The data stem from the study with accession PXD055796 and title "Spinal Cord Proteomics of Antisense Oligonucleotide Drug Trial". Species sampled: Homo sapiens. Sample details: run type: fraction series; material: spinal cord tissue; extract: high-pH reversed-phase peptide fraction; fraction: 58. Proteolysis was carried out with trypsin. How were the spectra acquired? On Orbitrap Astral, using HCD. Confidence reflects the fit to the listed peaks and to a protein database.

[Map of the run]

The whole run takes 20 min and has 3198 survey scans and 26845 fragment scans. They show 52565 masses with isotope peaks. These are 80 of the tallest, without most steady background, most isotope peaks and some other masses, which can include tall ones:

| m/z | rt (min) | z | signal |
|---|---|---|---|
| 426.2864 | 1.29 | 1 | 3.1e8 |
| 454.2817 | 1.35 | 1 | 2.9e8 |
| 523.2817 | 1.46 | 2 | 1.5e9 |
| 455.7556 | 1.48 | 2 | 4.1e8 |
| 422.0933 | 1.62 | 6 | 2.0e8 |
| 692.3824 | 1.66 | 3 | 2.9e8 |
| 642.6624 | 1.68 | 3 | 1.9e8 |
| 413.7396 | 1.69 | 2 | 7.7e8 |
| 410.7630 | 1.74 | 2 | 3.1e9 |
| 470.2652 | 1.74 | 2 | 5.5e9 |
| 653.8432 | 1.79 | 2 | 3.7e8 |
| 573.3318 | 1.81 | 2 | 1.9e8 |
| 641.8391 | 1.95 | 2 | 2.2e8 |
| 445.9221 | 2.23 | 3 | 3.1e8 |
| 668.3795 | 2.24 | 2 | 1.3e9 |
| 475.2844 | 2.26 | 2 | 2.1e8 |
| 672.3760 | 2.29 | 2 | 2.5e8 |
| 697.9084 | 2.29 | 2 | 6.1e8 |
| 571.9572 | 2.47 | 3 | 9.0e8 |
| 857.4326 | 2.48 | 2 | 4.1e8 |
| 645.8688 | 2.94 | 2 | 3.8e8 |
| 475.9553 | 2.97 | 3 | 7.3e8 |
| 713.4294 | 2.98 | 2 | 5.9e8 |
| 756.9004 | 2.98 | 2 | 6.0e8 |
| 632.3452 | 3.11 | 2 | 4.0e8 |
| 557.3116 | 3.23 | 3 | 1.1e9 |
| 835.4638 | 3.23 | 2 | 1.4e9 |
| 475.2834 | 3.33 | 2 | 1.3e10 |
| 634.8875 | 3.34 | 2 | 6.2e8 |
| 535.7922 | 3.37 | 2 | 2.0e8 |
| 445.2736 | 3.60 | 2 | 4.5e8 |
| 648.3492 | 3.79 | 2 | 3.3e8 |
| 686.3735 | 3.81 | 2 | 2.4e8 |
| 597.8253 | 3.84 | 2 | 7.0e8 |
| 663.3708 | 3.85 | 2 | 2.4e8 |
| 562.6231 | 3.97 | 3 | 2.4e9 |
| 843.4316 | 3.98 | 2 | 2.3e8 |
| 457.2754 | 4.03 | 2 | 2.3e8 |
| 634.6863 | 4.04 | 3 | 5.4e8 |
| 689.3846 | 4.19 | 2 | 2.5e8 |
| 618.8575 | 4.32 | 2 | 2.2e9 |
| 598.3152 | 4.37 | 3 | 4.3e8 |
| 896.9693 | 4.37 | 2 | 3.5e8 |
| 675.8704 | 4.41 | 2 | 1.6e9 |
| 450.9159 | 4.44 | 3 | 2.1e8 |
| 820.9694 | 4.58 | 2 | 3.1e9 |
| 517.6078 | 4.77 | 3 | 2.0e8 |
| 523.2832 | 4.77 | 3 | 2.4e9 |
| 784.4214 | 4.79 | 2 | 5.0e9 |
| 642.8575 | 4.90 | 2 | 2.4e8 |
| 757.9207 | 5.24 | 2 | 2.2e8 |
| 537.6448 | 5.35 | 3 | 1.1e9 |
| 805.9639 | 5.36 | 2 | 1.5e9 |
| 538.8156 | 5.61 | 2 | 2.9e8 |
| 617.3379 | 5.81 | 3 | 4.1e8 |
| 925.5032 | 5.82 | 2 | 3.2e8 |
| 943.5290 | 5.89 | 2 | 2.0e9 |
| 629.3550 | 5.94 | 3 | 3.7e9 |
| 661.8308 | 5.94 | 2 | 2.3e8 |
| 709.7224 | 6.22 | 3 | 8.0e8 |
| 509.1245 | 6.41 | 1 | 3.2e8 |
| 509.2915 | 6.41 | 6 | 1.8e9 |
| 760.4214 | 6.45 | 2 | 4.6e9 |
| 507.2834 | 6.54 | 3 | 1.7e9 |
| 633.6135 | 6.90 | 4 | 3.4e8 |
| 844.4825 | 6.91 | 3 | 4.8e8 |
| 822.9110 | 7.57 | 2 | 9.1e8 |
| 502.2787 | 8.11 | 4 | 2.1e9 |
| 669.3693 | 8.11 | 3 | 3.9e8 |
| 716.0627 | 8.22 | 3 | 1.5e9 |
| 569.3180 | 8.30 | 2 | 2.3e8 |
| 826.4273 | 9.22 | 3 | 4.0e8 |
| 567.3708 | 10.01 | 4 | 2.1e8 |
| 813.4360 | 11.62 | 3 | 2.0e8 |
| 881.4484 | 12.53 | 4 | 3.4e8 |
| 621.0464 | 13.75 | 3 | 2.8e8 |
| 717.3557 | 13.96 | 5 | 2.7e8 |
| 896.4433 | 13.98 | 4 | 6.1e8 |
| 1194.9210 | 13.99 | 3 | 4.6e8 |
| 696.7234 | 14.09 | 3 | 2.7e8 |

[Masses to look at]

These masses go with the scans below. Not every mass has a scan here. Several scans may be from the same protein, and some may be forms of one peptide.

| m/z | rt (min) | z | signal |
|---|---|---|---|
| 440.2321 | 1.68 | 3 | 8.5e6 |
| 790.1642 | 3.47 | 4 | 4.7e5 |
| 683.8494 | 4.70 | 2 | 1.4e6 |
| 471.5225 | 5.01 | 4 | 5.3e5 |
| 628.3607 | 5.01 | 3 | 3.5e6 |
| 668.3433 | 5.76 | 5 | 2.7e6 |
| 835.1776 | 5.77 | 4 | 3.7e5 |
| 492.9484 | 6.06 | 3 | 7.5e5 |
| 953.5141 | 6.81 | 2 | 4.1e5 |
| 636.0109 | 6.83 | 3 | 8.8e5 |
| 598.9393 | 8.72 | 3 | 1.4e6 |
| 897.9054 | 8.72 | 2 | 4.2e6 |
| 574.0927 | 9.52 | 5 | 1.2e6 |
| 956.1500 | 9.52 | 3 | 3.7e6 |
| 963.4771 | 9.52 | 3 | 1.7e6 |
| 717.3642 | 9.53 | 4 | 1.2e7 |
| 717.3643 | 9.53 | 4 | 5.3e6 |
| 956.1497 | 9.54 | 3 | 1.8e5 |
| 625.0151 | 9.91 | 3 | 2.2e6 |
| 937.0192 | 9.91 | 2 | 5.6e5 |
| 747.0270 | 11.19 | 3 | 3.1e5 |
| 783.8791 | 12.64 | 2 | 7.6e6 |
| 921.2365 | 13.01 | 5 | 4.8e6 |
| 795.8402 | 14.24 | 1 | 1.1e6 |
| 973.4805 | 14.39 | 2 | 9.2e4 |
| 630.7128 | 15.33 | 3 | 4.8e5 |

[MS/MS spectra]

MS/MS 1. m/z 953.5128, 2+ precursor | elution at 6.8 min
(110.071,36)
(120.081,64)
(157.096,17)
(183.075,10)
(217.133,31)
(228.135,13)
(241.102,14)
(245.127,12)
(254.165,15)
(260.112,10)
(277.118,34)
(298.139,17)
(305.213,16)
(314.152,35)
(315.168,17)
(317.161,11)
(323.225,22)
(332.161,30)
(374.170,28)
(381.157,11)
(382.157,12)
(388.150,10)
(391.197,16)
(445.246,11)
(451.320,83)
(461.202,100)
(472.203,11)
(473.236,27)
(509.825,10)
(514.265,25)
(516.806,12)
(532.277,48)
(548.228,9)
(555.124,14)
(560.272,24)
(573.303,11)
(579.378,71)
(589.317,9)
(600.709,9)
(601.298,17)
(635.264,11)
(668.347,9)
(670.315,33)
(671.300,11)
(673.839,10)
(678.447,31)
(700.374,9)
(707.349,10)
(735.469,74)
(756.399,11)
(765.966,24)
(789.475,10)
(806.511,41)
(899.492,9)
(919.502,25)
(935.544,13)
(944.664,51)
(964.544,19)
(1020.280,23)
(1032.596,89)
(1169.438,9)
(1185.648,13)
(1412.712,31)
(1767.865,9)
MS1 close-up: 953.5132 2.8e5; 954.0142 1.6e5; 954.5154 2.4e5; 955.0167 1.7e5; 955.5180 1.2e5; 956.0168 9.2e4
Ion assignments:
- imm. F, 120.08
- a2, 157.10
- internal PF-CO, 217.13
- internal VQ, 228.14
- internal PF, 245.13
- internal FE, 277.12
- internal PEA, 298.14
- tag ion, 305.21
- b3-H2O, 314.15
- internal QVS, 315.17
- b3, 332.16
- internal PFE, 374.17
- y1, 451.32
- b4, 461.20
- internal PFEV, 473.24
- y7²⁺, 516.81
- a5, 532.28
- b5, 560.27
- y2, 579.38
- internal PFEVQ, 601.30
- b6-H2O, 670.32
- b6-NH3, 671.30
- y3, 678.45
- y4, 735.47
- y5-NH3, 789.48
- y5, 806.51
- y6, 935.54
- y7, 1032.60
ID: SPFEVQVSPEAGVQK[TMTpro] 99%
Source protein: Filamin-C (FLNC, Q14315)

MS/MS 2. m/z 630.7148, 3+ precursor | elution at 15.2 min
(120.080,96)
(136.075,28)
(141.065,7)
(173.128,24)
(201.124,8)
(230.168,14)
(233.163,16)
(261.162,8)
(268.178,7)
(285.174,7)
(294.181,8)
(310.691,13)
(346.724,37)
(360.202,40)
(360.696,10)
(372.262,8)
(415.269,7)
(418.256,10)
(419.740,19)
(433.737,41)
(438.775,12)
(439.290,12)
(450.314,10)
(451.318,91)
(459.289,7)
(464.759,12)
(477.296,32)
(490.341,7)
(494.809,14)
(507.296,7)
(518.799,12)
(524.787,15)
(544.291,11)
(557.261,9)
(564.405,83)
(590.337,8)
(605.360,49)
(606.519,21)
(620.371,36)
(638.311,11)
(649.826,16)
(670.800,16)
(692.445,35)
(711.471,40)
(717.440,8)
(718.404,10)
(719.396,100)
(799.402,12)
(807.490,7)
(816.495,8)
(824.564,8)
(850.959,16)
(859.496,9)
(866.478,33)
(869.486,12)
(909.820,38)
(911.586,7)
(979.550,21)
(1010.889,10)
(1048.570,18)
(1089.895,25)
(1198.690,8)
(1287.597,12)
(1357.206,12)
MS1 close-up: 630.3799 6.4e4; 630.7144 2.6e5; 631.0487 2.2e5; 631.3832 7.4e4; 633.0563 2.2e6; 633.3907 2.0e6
Ion assignments:
- imm. F, 120.08
- internal LS-CO, 173.13
- internal LS, 201.12
- y1, 451.32
- b2-H2O, 459.29
- b2, 477.30
- y2, 564.41
- b3, 605.36
- y3, 711.47
- b4, 719.40
- y4, 824.56
- b5, 866.48
- y5, 911.59
- b6, 979.55
- b7-H2O, 1048.57
ID: [TMTpro]-TAQNFLSIFLK[TMTpro] 99%
Source protein: Nipped-B-like protein (NIPBL, Q6KC79)

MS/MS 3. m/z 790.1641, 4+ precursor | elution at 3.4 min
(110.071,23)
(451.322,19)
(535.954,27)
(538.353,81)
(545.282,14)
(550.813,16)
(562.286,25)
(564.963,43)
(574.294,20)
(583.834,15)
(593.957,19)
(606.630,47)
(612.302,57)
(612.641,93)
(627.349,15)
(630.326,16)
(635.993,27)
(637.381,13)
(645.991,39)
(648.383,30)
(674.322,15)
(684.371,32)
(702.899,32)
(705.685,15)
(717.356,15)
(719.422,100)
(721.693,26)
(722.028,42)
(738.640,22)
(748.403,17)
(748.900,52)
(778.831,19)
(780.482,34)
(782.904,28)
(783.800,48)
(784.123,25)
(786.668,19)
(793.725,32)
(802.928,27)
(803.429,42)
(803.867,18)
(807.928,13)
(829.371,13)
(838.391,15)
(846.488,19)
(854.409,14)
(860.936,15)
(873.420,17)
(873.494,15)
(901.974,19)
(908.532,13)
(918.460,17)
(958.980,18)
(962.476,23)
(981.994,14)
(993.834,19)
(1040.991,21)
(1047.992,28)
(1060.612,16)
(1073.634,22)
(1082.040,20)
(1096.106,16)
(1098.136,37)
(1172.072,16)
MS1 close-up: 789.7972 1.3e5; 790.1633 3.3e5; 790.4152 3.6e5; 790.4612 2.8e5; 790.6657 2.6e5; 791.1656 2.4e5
Ion assignments:
- imm. H, 110.07
- y1, 451.32
- y2, 538.35
- b9³⁺, 545.28
- b10³⁺, 574.29
- b5²⁺, 583.83
- b11³⁺, 612.64
- b6²⁺, 627.35
- b7²⁺, 684.37
- b14³⁺, 721.69
- b14³⁺+i, 722.03
- b8²⁺, 748.90
- y4, 780.48
- b10²⁺, 860.94
- y5, 908.53
- b11²⁺, 918.46
- b12-H2O²⁺, 958.98
- b14²⁺, 1082.04
ID: [TMTpro]-K[TMTpro]ANDESNEHSDVIDSQELSK[TMTpro] 99%
Source protein: Osteopontin (SPP1, P10451)

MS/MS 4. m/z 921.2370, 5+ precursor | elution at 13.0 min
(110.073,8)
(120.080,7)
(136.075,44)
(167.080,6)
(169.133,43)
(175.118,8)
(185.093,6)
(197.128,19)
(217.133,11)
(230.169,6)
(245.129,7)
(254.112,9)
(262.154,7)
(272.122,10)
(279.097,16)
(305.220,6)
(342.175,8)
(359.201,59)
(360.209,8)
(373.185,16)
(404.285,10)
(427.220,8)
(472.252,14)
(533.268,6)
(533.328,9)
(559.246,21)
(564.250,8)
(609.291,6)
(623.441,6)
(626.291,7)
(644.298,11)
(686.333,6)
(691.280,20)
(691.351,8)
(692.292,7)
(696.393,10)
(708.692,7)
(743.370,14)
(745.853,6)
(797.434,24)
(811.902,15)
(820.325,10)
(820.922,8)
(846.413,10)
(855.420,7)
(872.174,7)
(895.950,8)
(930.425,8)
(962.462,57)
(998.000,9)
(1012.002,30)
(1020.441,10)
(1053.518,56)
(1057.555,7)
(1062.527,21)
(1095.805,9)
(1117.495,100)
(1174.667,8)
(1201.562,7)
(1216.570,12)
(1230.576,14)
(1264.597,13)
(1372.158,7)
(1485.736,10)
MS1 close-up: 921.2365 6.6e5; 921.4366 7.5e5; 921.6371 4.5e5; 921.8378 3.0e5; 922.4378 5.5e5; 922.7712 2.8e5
Ion assignments:
- imm. H, 110.07
- imm. F, 120.08
- imm. Y, 136.08
- internal SP-H2O, 167.08
- internal PV-CO, 169.13
- y1, 175.12
- internal SP, 185.09
- internal PV, 197.13
- y2-NH3, 245.13
- internal PSS-H2O, 254.11
- y2, 262.15
- internal PSS, 272.12
- internal YD, 279.10
- y3-NH3, 342.18
- y3, 359.20
- internal PFQ, 373.19
- b1, 404.29
- internal PVTE, 427.22
- internal PFQV, 472.25
- b2, 533.33
- y10²⁺, 559.25
- y6, 691.28
- b3, 696.39
- b4, 797.43
- b11²⁺, 811.90
- y7, 820.33
- b12-H2O²⁺, 846.41
- b12²⁺, 855.42
- b13-H2O²⁺, 895.95
- y17²⁺, 930.43
- b14²⁺, 962.46
- b15²⁺, 1012.00
- y9, 1020.44
- b16-H2O²⁺, 1053.52
- b6, 1057.56
- b16²⁺, 1062.53
- y10, 1117.50
- b18²⁺, 1201.56
- y11, 1216.57
- y23-H2O²⁺, 1230.58
- b20-H2O²⁺, 1264.60
- b10, 1485.74
ID: [TMTpro]-VEYTPYEEGLHSVDVTYDGSPVPSSPFQVPVTEGC[Carbamidomethyl]DPSR as its M+1 isotope 99%
Source protein: Filamin-A (FLNA, P21333)

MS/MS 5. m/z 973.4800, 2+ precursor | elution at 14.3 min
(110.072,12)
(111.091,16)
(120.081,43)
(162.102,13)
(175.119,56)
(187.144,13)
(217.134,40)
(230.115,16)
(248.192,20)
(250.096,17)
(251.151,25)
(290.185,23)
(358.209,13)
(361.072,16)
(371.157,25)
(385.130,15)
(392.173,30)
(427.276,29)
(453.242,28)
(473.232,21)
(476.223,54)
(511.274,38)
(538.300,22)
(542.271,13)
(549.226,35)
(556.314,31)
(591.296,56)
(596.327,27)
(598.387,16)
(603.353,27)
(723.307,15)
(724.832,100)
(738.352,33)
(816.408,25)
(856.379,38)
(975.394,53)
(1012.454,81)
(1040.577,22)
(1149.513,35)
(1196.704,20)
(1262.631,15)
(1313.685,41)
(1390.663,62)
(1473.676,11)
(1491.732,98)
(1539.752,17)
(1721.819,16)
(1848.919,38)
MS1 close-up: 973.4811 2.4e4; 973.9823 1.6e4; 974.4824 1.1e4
Ion assignments: no assignments
ID: unidentified

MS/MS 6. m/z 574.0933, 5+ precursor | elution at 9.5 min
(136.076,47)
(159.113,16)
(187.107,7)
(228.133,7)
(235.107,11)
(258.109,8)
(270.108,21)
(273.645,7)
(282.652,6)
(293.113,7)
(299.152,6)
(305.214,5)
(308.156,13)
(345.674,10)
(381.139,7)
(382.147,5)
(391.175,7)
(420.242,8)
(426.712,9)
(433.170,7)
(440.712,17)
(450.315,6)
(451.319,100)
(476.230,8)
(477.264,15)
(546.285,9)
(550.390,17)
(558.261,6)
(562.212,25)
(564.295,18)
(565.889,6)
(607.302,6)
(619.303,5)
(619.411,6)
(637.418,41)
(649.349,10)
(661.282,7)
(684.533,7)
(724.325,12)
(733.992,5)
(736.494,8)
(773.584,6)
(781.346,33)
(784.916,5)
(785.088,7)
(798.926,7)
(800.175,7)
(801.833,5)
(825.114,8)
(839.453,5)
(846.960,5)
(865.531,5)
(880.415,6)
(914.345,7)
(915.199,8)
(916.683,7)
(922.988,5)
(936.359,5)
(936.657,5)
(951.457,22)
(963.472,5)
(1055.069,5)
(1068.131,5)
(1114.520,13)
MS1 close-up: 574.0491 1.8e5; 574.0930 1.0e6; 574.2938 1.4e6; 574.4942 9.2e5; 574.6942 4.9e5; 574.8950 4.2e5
Ion assignments:
- imm. Y, 136.08
- internal VS-CO, 159.11
- internal VS, 187.11
- internal VQ, 228.13
- internal AY, 235.11
- internal QE, 258.11
- internal PGD, 270.11
- internal YE, 293.11
- tag ion, 305.21
- b1, 420.24
- internal PGDY, 433.17
- y1, 451.32
- b2, 477.26
- b3-H2O, 546.29
- y2, 550.39
- internal PGDYE, 562.21
- b3, 564.30
- y3-H2O, 619.41
- y3, 637.42
- y9²⁺, 649.35
- internal PGDYEV, 661.28
- b4, 724.33
- y4, 736.49
- b5, 781.35
- y5, 865.53
- b6, 880.42
- b7, 951.46
- b8, 1114.52
ID: [TMTpro]-DGSC[Carbamidomethyl]GVAYVVQEPGDYEVSVK[TMTpro] 99%
Source protein: Filamin-A (FLNA, P21333)

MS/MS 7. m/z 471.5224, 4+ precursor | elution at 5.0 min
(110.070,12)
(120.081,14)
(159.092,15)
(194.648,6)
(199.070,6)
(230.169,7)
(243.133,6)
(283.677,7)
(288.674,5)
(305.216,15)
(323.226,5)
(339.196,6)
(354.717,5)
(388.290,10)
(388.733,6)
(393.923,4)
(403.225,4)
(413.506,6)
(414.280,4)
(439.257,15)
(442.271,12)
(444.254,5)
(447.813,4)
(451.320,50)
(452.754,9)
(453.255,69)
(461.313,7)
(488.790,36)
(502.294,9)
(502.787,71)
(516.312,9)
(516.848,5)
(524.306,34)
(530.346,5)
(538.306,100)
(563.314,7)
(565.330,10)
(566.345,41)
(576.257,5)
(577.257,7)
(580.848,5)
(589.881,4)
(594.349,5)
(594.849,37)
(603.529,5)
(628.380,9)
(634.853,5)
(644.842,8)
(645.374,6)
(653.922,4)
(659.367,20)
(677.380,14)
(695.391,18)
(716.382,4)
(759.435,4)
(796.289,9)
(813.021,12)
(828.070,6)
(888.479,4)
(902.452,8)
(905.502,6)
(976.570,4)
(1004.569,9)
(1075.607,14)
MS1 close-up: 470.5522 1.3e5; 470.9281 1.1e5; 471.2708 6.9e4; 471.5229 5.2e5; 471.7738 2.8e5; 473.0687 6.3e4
Ion assignments:
- internal LE, 243.13
- y2²⁺, 283.68
- b2²⁺, 288.67
- tag ion, 305.22
- b3²⁺, 339.20
- b4²⁺, 388.73
- b5-H2O²⁺, 444.25
- y1, 451.32
- b5²⁺, 453.26
- b1, 461.31
- b6²⁺, 502.79
- b7²⁺, 538.31
- y2, 566.35
- b8²⁺, 594.85
- y9-H2O²⁺, 645.37
- b9²⁺, 659.37
- y3-H2O, 677.38
- y3, 695.39
- b4-NH3, 759.44
- b5-NH3, 888.48
- b5, 905.50
- a6, 976.57
- b6, 1004.57
- b7, 1075.61
ID: [TMTpro]-RDTVEVALEDK[TMTpro] 99%
Source protein: Filamin-C (FLNC, Q14315)

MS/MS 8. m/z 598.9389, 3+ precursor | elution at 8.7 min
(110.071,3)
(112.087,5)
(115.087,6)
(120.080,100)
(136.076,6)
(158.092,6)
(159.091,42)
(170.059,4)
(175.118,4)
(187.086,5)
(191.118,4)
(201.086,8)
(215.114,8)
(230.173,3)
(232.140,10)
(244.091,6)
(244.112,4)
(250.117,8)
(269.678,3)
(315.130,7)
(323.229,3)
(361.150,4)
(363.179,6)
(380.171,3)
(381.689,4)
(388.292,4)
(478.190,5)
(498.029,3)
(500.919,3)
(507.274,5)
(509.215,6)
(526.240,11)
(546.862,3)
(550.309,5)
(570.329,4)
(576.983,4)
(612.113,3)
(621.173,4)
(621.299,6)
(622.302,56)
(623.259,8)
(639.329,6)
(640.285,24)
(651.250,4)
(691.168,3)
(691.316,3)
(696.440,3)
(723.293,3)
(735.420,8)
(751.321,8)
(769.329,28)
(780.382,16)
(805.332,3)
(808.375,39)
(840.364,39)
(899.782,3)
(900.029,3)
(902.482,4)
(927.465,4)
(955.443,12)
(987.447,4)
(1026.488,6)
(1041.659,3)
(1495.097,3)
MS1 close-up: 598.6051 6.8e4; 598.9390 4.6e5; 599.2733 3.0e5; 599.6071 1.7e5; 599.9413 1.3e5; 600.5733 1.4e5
Ion assignments:
- imm. R-NH3, 112.09
- imm. F, 120.08
- imm. Y, 136.08
- y1-NH3, 158.09
- imm. W, 159.09
- y1, 175.12
- internal AE, 201.09
- y2-NH3, 215.11
- y2, 232.14
- internal EN, 244.09
- internal AEN, 315.13
- y3, 363.18
- internal AENY, 478.19
- b2, 507.27
- y4-NH3, 509.22
- y4, 526.24
- b3, 622.30
- y5-NH3, 623.26
- y5, 640.29
- y6-H2O, 751.32
- y6, 769.33
- a4, 780.38
- b4, 808.38
- y7, 840.36
- b5, 955.44
- y8, 987.45
- b6, 1026.49
ID: [TMTpro]-DSDWFAENYMGR 99%
Source protein: Trifunctional enzyme subunit beta, mitochondrial (HADHB, P55084)

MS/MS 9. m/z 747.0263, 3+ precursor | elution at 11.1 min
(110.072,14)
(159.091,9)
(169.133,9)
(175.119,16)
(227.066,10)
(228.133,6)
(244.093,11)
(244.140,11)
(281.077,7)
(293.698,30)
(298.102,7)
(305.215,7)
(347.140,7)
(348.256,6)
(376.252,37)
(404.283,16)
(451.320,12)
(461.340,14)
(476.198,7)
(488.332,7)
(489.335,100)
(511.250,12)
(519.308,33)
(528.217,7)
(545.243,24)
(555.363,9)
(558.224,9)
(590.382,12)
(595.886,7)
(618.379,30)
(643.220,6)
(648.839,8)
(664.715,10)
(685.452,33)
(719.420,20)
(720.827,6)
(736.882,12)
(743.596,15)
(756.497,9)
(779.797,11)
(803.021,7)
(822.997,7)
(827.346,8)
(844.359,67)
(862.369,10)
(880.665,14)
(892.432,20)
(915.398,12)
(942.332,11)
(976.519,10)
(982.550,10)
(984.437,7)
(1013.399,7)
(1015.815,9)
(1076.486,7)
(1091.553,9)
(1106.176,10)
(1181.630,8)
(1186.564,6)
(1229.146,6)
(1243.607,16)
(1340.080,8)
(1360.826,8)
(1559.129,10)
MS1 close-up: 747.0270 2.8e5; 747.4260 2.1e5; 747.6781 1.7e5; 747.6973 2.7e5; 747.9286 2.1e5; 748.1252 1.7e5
Ion assignments:
- imm. W, 159.09
- y1, 175.12
- internal LN, 228.13
- internal QD, 244.09
- y2-H3PO4, 244.14
- tag ion, 305.22
- a1, 348.26
- b1, 376.25
- a2, 461.34
- b2, 489.34
- internal PVAQD, 511.25
- y4-H3PO4, 545.24
- y4, 643.22
- b4, 685.45
- b5, 756.50
- y14²⁺, 827.35
- y7-H3PO4, 844.36
- y8-H3PO4, 915.40
- y7, 942.33
- b7-NH3, 982.55
ID: [TMTpro]-AIPVAQDLNAPSDWDS[Phospho]R 98%
Source protein: Osteopontin (SPP1, P10451)

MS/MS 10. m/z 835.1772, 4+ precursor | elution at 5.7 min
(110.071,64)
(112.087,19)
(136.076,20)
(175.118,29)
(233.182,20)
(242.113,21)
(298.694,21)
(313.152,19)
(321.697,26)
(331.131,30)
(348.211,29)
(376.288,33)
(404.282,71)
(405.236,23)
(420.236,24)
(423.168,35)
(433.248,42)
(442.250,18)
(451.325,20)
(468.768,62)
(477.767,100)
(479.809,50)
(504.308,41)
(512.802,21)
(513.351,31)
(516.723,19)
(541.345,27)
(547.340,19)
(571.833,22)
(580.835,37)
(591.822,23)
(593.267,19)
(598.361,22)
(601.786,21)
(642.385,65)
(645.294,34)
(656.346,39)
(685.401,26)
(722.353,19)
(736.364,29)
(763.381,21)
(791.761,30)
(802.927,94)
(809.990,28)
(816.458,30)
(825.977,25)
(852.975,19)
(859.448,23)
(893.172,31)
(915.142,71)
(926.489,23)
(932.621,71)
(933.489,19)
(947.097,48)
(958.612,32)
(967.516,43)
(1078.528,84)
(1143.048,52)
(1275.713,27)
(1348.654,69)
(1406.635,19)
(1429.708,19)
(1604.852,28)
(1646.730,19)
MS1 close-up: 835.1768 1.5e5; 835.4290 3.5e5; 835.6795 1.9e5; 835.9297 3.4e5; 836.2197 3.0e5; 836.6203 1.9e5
Ion assignments:
- imm. H, 110.07
- imm. R-NH3, 112.09
- imm. Y, 136.08
- y1, 175.12
- internal PSG, 242.11
- internal PSGA, 313.15
- b3²⁺, 321.70
- a1, 376.29
- b1, 404.28
- internal C[Carbamidomethyl]YV, 423.17
- b6-H2O²⁺, 433.25
- b6²⁺, 442.25
- b7-H2O²⁺, 468.77
- b7²⁺, 477.77
- y5²⁺, 479.81
- a2, 513.35
- b2, 541.35
- y7-H2O²⁺, 571.83
- y7²⁺, 580.84
- b9²⁺, 591.82
- b3, 642.39
- b10²⁺, 656.35
- b11²⁺, 736.36
- y11²⁺, 802.93
- y5, 958.61
- y15²⁺, 1078.53
- y16²⁺, 1143.05
- y21²⁺, 1348.65
- y11, 1604.85
ID: [TMTpro]-VHTPSGAVEEC[Carbamidomethyl]YVSELDSDK[TMTpro]HTIR 99%
Source protein: Filamin-C (FLNC, Q14315)

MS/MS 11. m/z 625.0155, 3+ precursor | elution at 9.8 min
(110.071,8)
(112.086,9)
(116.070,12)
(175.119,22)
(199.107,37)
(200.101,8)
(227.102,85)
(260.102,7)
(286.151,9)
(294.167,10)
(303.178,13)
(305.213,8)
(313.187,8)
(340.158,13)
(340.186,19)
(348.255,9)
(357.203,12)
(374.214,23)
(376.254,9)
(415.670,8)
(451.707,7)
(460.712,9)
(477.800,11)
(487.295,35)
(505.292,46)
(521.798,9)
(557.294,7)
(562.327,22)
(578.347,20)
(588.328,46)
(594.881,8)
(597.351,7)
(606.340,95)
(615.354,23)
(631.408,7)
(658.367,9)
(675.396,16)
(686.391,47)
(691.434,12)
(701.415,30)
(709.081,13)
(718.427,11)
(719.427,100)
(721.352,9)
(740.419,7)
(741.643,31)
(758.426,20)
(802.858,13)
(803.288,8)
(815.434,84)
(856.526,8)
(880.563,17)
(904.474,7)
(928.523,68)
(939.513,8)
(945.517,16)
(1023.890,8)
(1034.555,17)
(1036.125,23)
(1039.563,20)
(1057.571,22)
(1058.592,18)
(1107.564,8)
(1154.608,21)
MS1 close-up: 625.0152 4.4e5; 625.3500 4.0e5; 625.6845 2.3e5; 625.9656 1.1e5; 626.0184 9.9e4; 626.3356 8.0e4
Ion assignments:
- imm. R-NH3, 112.09
- y1, 175.12
- internal PE-CO, 199.11
- internal AQ, 200.10
- internal PE, 227.10
- y2-NH3, 286.15
- y2, 303.18
- tag ion, 305.21
- internal AQL, 313.19
- internal LPE, 340.19
- a1, 348.26
- y3, 374.21
- b1, 376.25
- y4, 487.30
- b2, 505.29
- a3, 578.35
- b3-H2O, 588.33
- b3, 606.34
- y5, 615.35
- y6, 686.39
- b4-H2O, 701.42
- b4, 719.43
- y7, 815.43
- y8, 928.52
- b6, 945.52
- y9-H2O, 1039.56
- y9, 1057.57
- b7, 1058.59
- y10, 1154.61
ID: [TMTpro]-AETLPEIEAQLAQR 99%
Source protein: Liprin-alpha-3 (PPFIA3, O75145)

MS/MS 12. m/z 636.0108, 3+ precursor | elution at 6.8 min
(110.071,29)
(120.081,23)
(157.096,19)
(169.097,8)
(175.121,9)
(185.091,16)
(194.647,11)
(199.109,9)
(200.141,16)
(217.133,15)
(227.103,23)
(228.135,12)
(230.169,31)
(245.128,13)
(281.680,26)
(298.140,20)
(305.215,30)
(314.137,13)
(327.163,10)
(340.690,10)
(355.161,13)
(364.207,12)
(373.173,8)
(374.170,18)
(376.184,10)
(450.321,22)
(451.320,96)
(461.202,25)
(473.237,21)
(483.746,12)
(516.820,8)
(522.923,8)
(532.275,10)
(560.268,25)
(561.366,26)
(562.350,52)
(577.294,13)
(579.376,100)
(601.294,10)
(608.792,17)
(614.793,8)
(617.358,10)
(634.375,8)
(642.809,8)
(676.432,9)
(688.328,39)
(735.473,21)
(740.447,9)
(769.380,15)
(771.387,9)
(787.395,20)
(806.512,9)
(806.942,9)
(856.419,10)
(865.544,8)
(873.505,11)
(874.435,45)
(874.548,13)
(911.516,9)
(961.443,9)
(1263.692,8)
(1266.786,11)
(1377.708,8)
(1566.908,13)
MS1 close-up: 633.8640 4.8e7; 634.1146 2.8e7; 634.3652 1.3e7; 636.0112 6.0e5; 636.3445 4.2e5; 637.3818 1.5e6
Same neutral mass as scan 1, at another charge and at about the same time. Recurring here: that scan's b4, b5, y1, y2, y4 and y5.
Ion assignments:
- imm. F, 120.08
- a2, 157.10
- b2, 185.09
- internal PE-CO, 199.11
- internal VQ-CO, 200.14
- internal PF-CO, 217.13
- internal PE, 227.10
- internal VQ, 228.14
- internal PF, 245.13
- y2-NH3²⁺, 281.68
- internal PEA, 298.14
- tag ion, 305.22
- internal SPE, 314.14
- internal PEAG, 355.16
- internal PFE, 374.17
- internal FEV, 376.18
- y1, 451.32
- b4, 461.20
- internal PFEV, 473.24
- a5, 532.28
- b5, 560.27
- y2-H2O, 561.37
- y2-NH3, 562.35
- y2, 579.38
- internal PFEVQ, 601.29
- b6, 688.33
- y4, 735.47
- b7-H2O, 769.38
- b7, 787.40
- y5, 806.51
- b8-H2O, 856.42
- b8, 874.44
ID: SPFEVQVSPEAGVQK[TMTpro] 99%
Source protein: Filamin-C (FLNC, Q14315)

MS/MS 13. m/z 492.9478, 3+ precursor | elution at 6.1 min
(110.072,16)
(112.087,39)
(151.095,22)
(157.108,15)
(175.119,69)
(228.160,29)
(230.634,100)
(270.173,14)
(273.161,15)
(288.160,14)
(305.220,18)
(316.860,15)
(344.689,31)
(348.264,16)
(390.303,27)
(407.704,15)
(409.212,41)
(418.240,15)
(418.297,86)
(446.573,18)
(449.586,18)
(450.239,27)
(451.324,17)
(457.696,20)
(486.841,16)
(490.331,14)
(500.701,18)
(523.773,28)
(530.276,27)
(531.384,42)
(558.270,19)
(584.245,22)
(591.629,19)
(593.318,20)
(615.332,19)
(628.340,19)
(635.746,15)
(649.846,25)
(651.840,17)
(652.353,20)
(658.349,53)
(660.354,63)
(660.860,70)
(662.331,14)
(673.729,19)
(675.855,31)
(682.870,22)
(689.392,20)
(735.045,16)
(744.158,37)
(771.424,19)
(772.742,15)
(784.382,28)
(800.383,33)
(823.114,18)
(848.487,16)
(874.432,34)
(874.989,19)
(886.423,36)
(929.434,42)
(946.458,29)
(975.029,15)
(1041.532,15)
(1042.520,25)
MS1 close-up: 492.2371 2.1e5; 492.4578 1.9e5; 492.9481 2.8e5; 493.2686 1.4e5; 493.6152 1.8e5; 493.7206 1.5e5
Ion assignments:
- imm. R-NH3, 112.09
- y1-H2O, 157.11
- y1, 175.12
- y3²⁺, 230.63
- y5²⁺, 344.69
- a1, 390.30
- y6²⁺, 409.21
- b1, 418.30
- y8²⁺, 530.28
- b2, 531.38
- y4-NH3, 558.27
- y6-NH3, 800.38
- y7-NH3, 929.43
- y7, 946.46
- y8-H2O, 1041.53
- y8-NH3, 1042.52
ID: [TMTpro]-LLEELDRER 99%
Source protein: Adenomatous polyposis coli protein 2 (APC2, O95996)

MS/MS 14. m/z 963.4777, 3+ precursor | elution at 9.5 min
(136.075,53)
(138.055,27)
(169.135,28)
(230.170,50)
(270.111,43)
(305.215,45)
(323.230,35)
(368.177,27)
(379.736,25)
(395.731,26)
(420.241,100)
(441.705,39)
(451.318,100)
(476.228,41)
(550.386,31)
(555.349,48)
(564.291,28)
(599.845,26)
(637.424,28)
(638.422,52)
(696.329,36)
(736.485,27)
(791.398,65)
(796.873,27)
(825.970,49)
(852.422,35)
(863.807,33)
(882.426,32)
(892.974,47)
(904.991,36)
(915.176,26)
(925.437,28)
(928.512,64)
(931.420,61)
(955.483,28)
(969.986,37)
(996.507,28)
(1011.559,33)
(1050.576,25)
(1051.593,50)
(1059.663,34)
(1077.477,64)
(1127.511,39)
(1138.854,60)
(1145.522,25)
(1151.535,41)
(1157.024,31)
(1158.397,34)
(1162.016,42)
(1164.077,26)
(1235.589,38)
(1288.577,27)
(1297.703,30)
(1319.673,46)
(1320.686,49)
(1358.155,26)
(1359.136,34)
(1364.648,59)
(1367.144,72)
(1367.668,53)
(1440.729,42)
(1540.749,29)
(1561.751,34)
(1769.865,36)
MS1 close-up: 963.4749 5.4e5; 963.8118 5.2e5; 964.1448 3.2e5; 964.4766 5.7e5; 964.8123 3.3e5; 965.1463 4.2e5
Ion assignments:
- imm. Y, 136.08
- tag ion, 305.22
- b1, 420.24
- y1, 451.32
- y2, 550.39
- b3, 564.29
- y3, 637.42
- y4, 736.49
- y6, 1050.58
- y9, 1319.67
- y9+i, 1320.69
ID: [TMTpro]-DGSC[Carbamidomethyl]GVAYVVQEPGDYEVSVK[TMTpro] with a sodium ion in place of a proton (+21.982 Da) (unlocalised) 40%
Source protein: Filamin-A (FLNA, P21333), if the peptide is right

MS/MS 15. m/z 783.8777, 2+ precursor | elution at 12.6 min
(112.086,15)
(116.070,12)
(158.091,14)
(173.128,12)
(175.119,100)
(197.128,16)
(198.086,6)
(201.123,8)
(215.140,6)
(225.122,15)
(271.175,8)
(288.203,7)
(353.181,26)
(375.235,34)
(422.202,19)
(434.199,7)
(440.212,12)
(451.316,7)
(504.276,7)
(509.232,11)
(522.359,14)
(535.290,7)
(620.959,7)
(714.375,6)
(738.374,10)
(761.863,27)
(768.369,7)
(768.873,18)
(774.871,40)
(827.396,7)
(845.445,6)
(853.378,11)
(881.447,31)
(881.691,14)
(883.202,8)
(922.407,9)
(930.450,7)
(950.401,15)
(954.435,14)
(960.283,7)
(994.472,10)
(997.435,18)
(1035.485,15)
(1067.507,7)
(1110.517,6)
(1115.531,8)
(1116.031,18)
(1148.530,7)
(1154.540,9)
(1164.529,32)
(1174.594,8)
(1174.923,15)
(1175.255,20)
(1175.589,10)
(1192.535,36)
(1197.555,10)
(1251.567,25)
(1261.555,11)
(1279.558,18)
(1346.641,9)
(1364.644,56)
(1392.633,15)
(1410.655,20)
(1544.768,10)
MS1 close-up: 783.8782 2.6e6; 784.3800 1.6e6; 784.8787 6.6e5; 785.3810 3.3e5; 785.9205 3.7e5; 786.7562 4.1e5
Ion assignments: no assignments
ID: not identified

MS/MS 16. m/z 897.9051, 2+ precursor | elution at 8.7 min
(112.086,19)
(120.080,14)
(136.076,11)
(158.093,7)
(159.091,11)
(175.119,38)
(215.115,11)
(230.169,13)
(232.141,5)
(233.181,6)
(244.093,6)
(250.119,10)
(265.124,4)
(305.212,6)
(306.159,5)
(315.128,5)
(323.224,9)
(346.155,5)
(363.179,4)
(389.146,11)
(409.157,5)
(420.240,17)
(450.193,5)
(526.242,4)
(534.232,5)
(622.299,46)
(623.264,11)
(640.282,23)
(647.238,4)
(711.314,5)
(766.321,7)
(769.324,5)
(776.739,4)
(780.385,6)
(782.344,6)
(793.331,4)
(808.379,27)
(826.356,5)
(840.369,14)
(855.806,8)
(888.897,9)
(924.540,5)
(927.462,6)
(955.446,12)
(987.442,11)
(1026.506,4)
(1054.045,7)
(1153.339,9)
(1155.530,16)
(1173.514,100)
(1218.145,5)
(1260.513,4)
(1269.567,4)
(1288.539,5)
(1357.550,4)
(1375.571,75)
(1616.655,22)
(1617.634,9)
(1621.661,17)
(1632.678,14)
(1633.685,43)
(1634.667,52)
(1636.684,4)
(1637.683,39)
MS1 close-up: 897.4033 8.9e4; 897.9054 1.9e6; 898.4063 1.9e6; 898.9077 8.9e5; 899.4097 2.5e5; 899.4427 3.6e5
The same neutral mass as scan 8, at another charge and at about the same time. The peaks in common include that scan's y1, y2, y3, y4, y5, y6, y7 and y8.
Ion assignments:
- imm. R-NH3, 112.09
- imm. F, 120.08
- imm. Y, 136.08
- y1-NH3, 158.09
- imm. W, 159.09
- y1, 175.12
- y2-NH3, 215.12
- y2, 232.14
- internal EN, 244.09
- tag ion, 305.21
- internal AEN, 315.13
- y3-NH3, 346.16
- y3, 363.18
- internal SDW, 389.15
- b1, 420.24
- y4, 526.24
- internal WFAE, 534.23
- b3, 622.30
- y5-NH3, 623.26
- y5, 640.28
- y6, 769.32
- a4, 780.39
- b4, 808.38
- y7, 840.37
- prec-H2O²⁺, 888.90
- b5, 955.45
- y8, 987.44
- b7, 1155.53
- y9, 1173.51
- b8, 1269.57
- y10, 1288.54
- y11-H2O, 1357.55
- y11, 1375.57
ID: [TMTpro]-DSDWFAENYMGR 99%
Source protein: Trifunctional enzyme subunit beta, mitochondrial (HADHB, P55084)

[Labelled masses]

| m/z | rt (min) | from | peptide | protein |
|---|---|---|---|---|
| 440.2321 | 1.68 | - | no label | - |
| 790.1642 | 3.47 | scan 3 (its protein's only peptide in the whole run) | [TMTpro]-K[TMTpro]ANDESNEHSDVIDSQELSK[TMTpro] | SPP1 (rests on one peptide) |
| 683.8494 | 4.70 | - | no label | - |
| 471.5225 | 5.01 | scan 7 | [TMTpro]-RDTVEVALEDK[TMTpro] | FLNC |
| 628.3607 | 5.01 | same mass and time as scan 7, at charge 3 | [TMTpro]-RDTVEVALEDK[TMTpro] | FLNC |
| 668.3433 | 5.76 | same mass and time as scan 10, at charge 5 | [TMTpro]-VHTPSGAVEEC[Carbamidomethyl]YVSELDSDK[TMTpro]HTIR | FLNC |
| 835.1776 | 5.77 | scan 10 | [TMTpro]-VHTPSGAVEEC[Carbamidomethyl]YVSELDSDK[TMTpro]HTIR | FLNC |
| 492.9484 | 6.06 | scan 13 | [TMTpro]-LLEELDRER | APC2 |
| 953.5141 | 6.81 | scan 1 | SPFEVQVSPEAGVQK[TMTpro] | FLNC |
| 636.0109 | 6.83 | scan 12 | SPFEVQVSPEAGVQK[TMTpro] | FLNC |
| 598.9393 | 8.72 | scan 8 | [TMTpro]-DSDWFAENYMGR | HADHB |
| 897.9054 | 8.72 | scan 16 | [TMTpro]-DSDWFAENYMGR | HADHB |
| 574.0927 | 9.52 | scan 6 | [TMTpro]-DGSC[Carbamidomethyl]GVAYVVQEPGDYEVSVK[TMTpro] | FLNA |
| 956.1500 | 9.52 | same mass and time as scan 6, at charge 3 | [TMTpro]-DGSC[Carbamidomethyl]GVAYVVQEPGDYEVSVK[TMTpro] | FLNA |
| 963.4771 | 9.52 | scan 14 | [TMTpro]-DGSC[Carbamidomethyl]GVAYVVQEPGDYEVSVK[TMTpro] with a sodium ion in place of a proton (+21.982 Da); the site is not settled (only a guess) | FLNA, if the peptide is right |
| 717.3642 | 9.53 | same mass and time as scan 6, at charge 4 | [TMTpro]-DGSC[Carbamidomethyl]GVAYVVQEPGDYEVSVK[TMTpro] | FLNA |
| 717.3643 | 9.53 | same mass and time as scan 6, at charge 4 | [TMTpro]-DGSC[Carbamidomethyl]GVAYVVQEPGDYEVSVK[TMTpro] | FLNA |
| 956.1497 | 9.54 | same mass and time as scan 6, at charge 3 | [TMTpro]-DGSC[Carbamidomethyl]GVAYVVQEPGDYEVSVK[TMTpro] | FLNA |
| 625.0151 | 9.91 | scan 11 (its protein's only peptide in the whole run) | [TMTpro]-AETLPEIEAQLAQR | PPFIA3 (rests on one peptide) |
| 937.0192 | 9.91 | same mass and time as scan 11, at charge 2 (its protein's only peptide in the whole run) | [TMTpro]-AETLPEIEAQLAQR | PPFIA3 (rests on one peptide) |
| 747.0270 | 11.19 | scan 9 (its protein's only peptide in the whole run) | [TMTpro]-AIPVAQDLNAPSDWDS[Phospho]R | SPP1 (rests on one peptide) |
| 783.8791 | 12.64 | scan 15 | no label | - |
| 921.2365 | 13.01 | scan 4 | [TMTpro]-VEYTPYEEGLHSVDVTYDGSPVPSSPFQVPVTEGC[Carbamidomethyl]DPSR as its M+1 isotope | FLNA |
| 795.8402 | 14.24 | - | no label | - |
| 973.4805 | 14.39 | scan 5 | no label | - |
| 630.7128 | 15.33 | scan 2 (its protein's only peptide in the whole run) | [TMTpro]-TAQNFLSIFLK[TMTpro] | NIPBL (rests on one peptide) |

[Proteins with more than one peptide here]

- Scans 1, 7, 10 and 12: 3 peptides of Filamin-C (FLNC, Q14315). These scans cover residues 421-431, 559-573 and 2444-2467 of its 2725 residues.
- Scans 3 and 9: 2 peptides of Osteopontin (SPP1, P10451). These scans cover residues 204-220 and 249-268 of its 314 residues.
- Scans 4 and 6: 2 peptides of Filamin-A (FLNA, P21333). These scans cover residues 1319-1357 and 2290-2310 of its 2647 residues. Scan 14 may belong here too.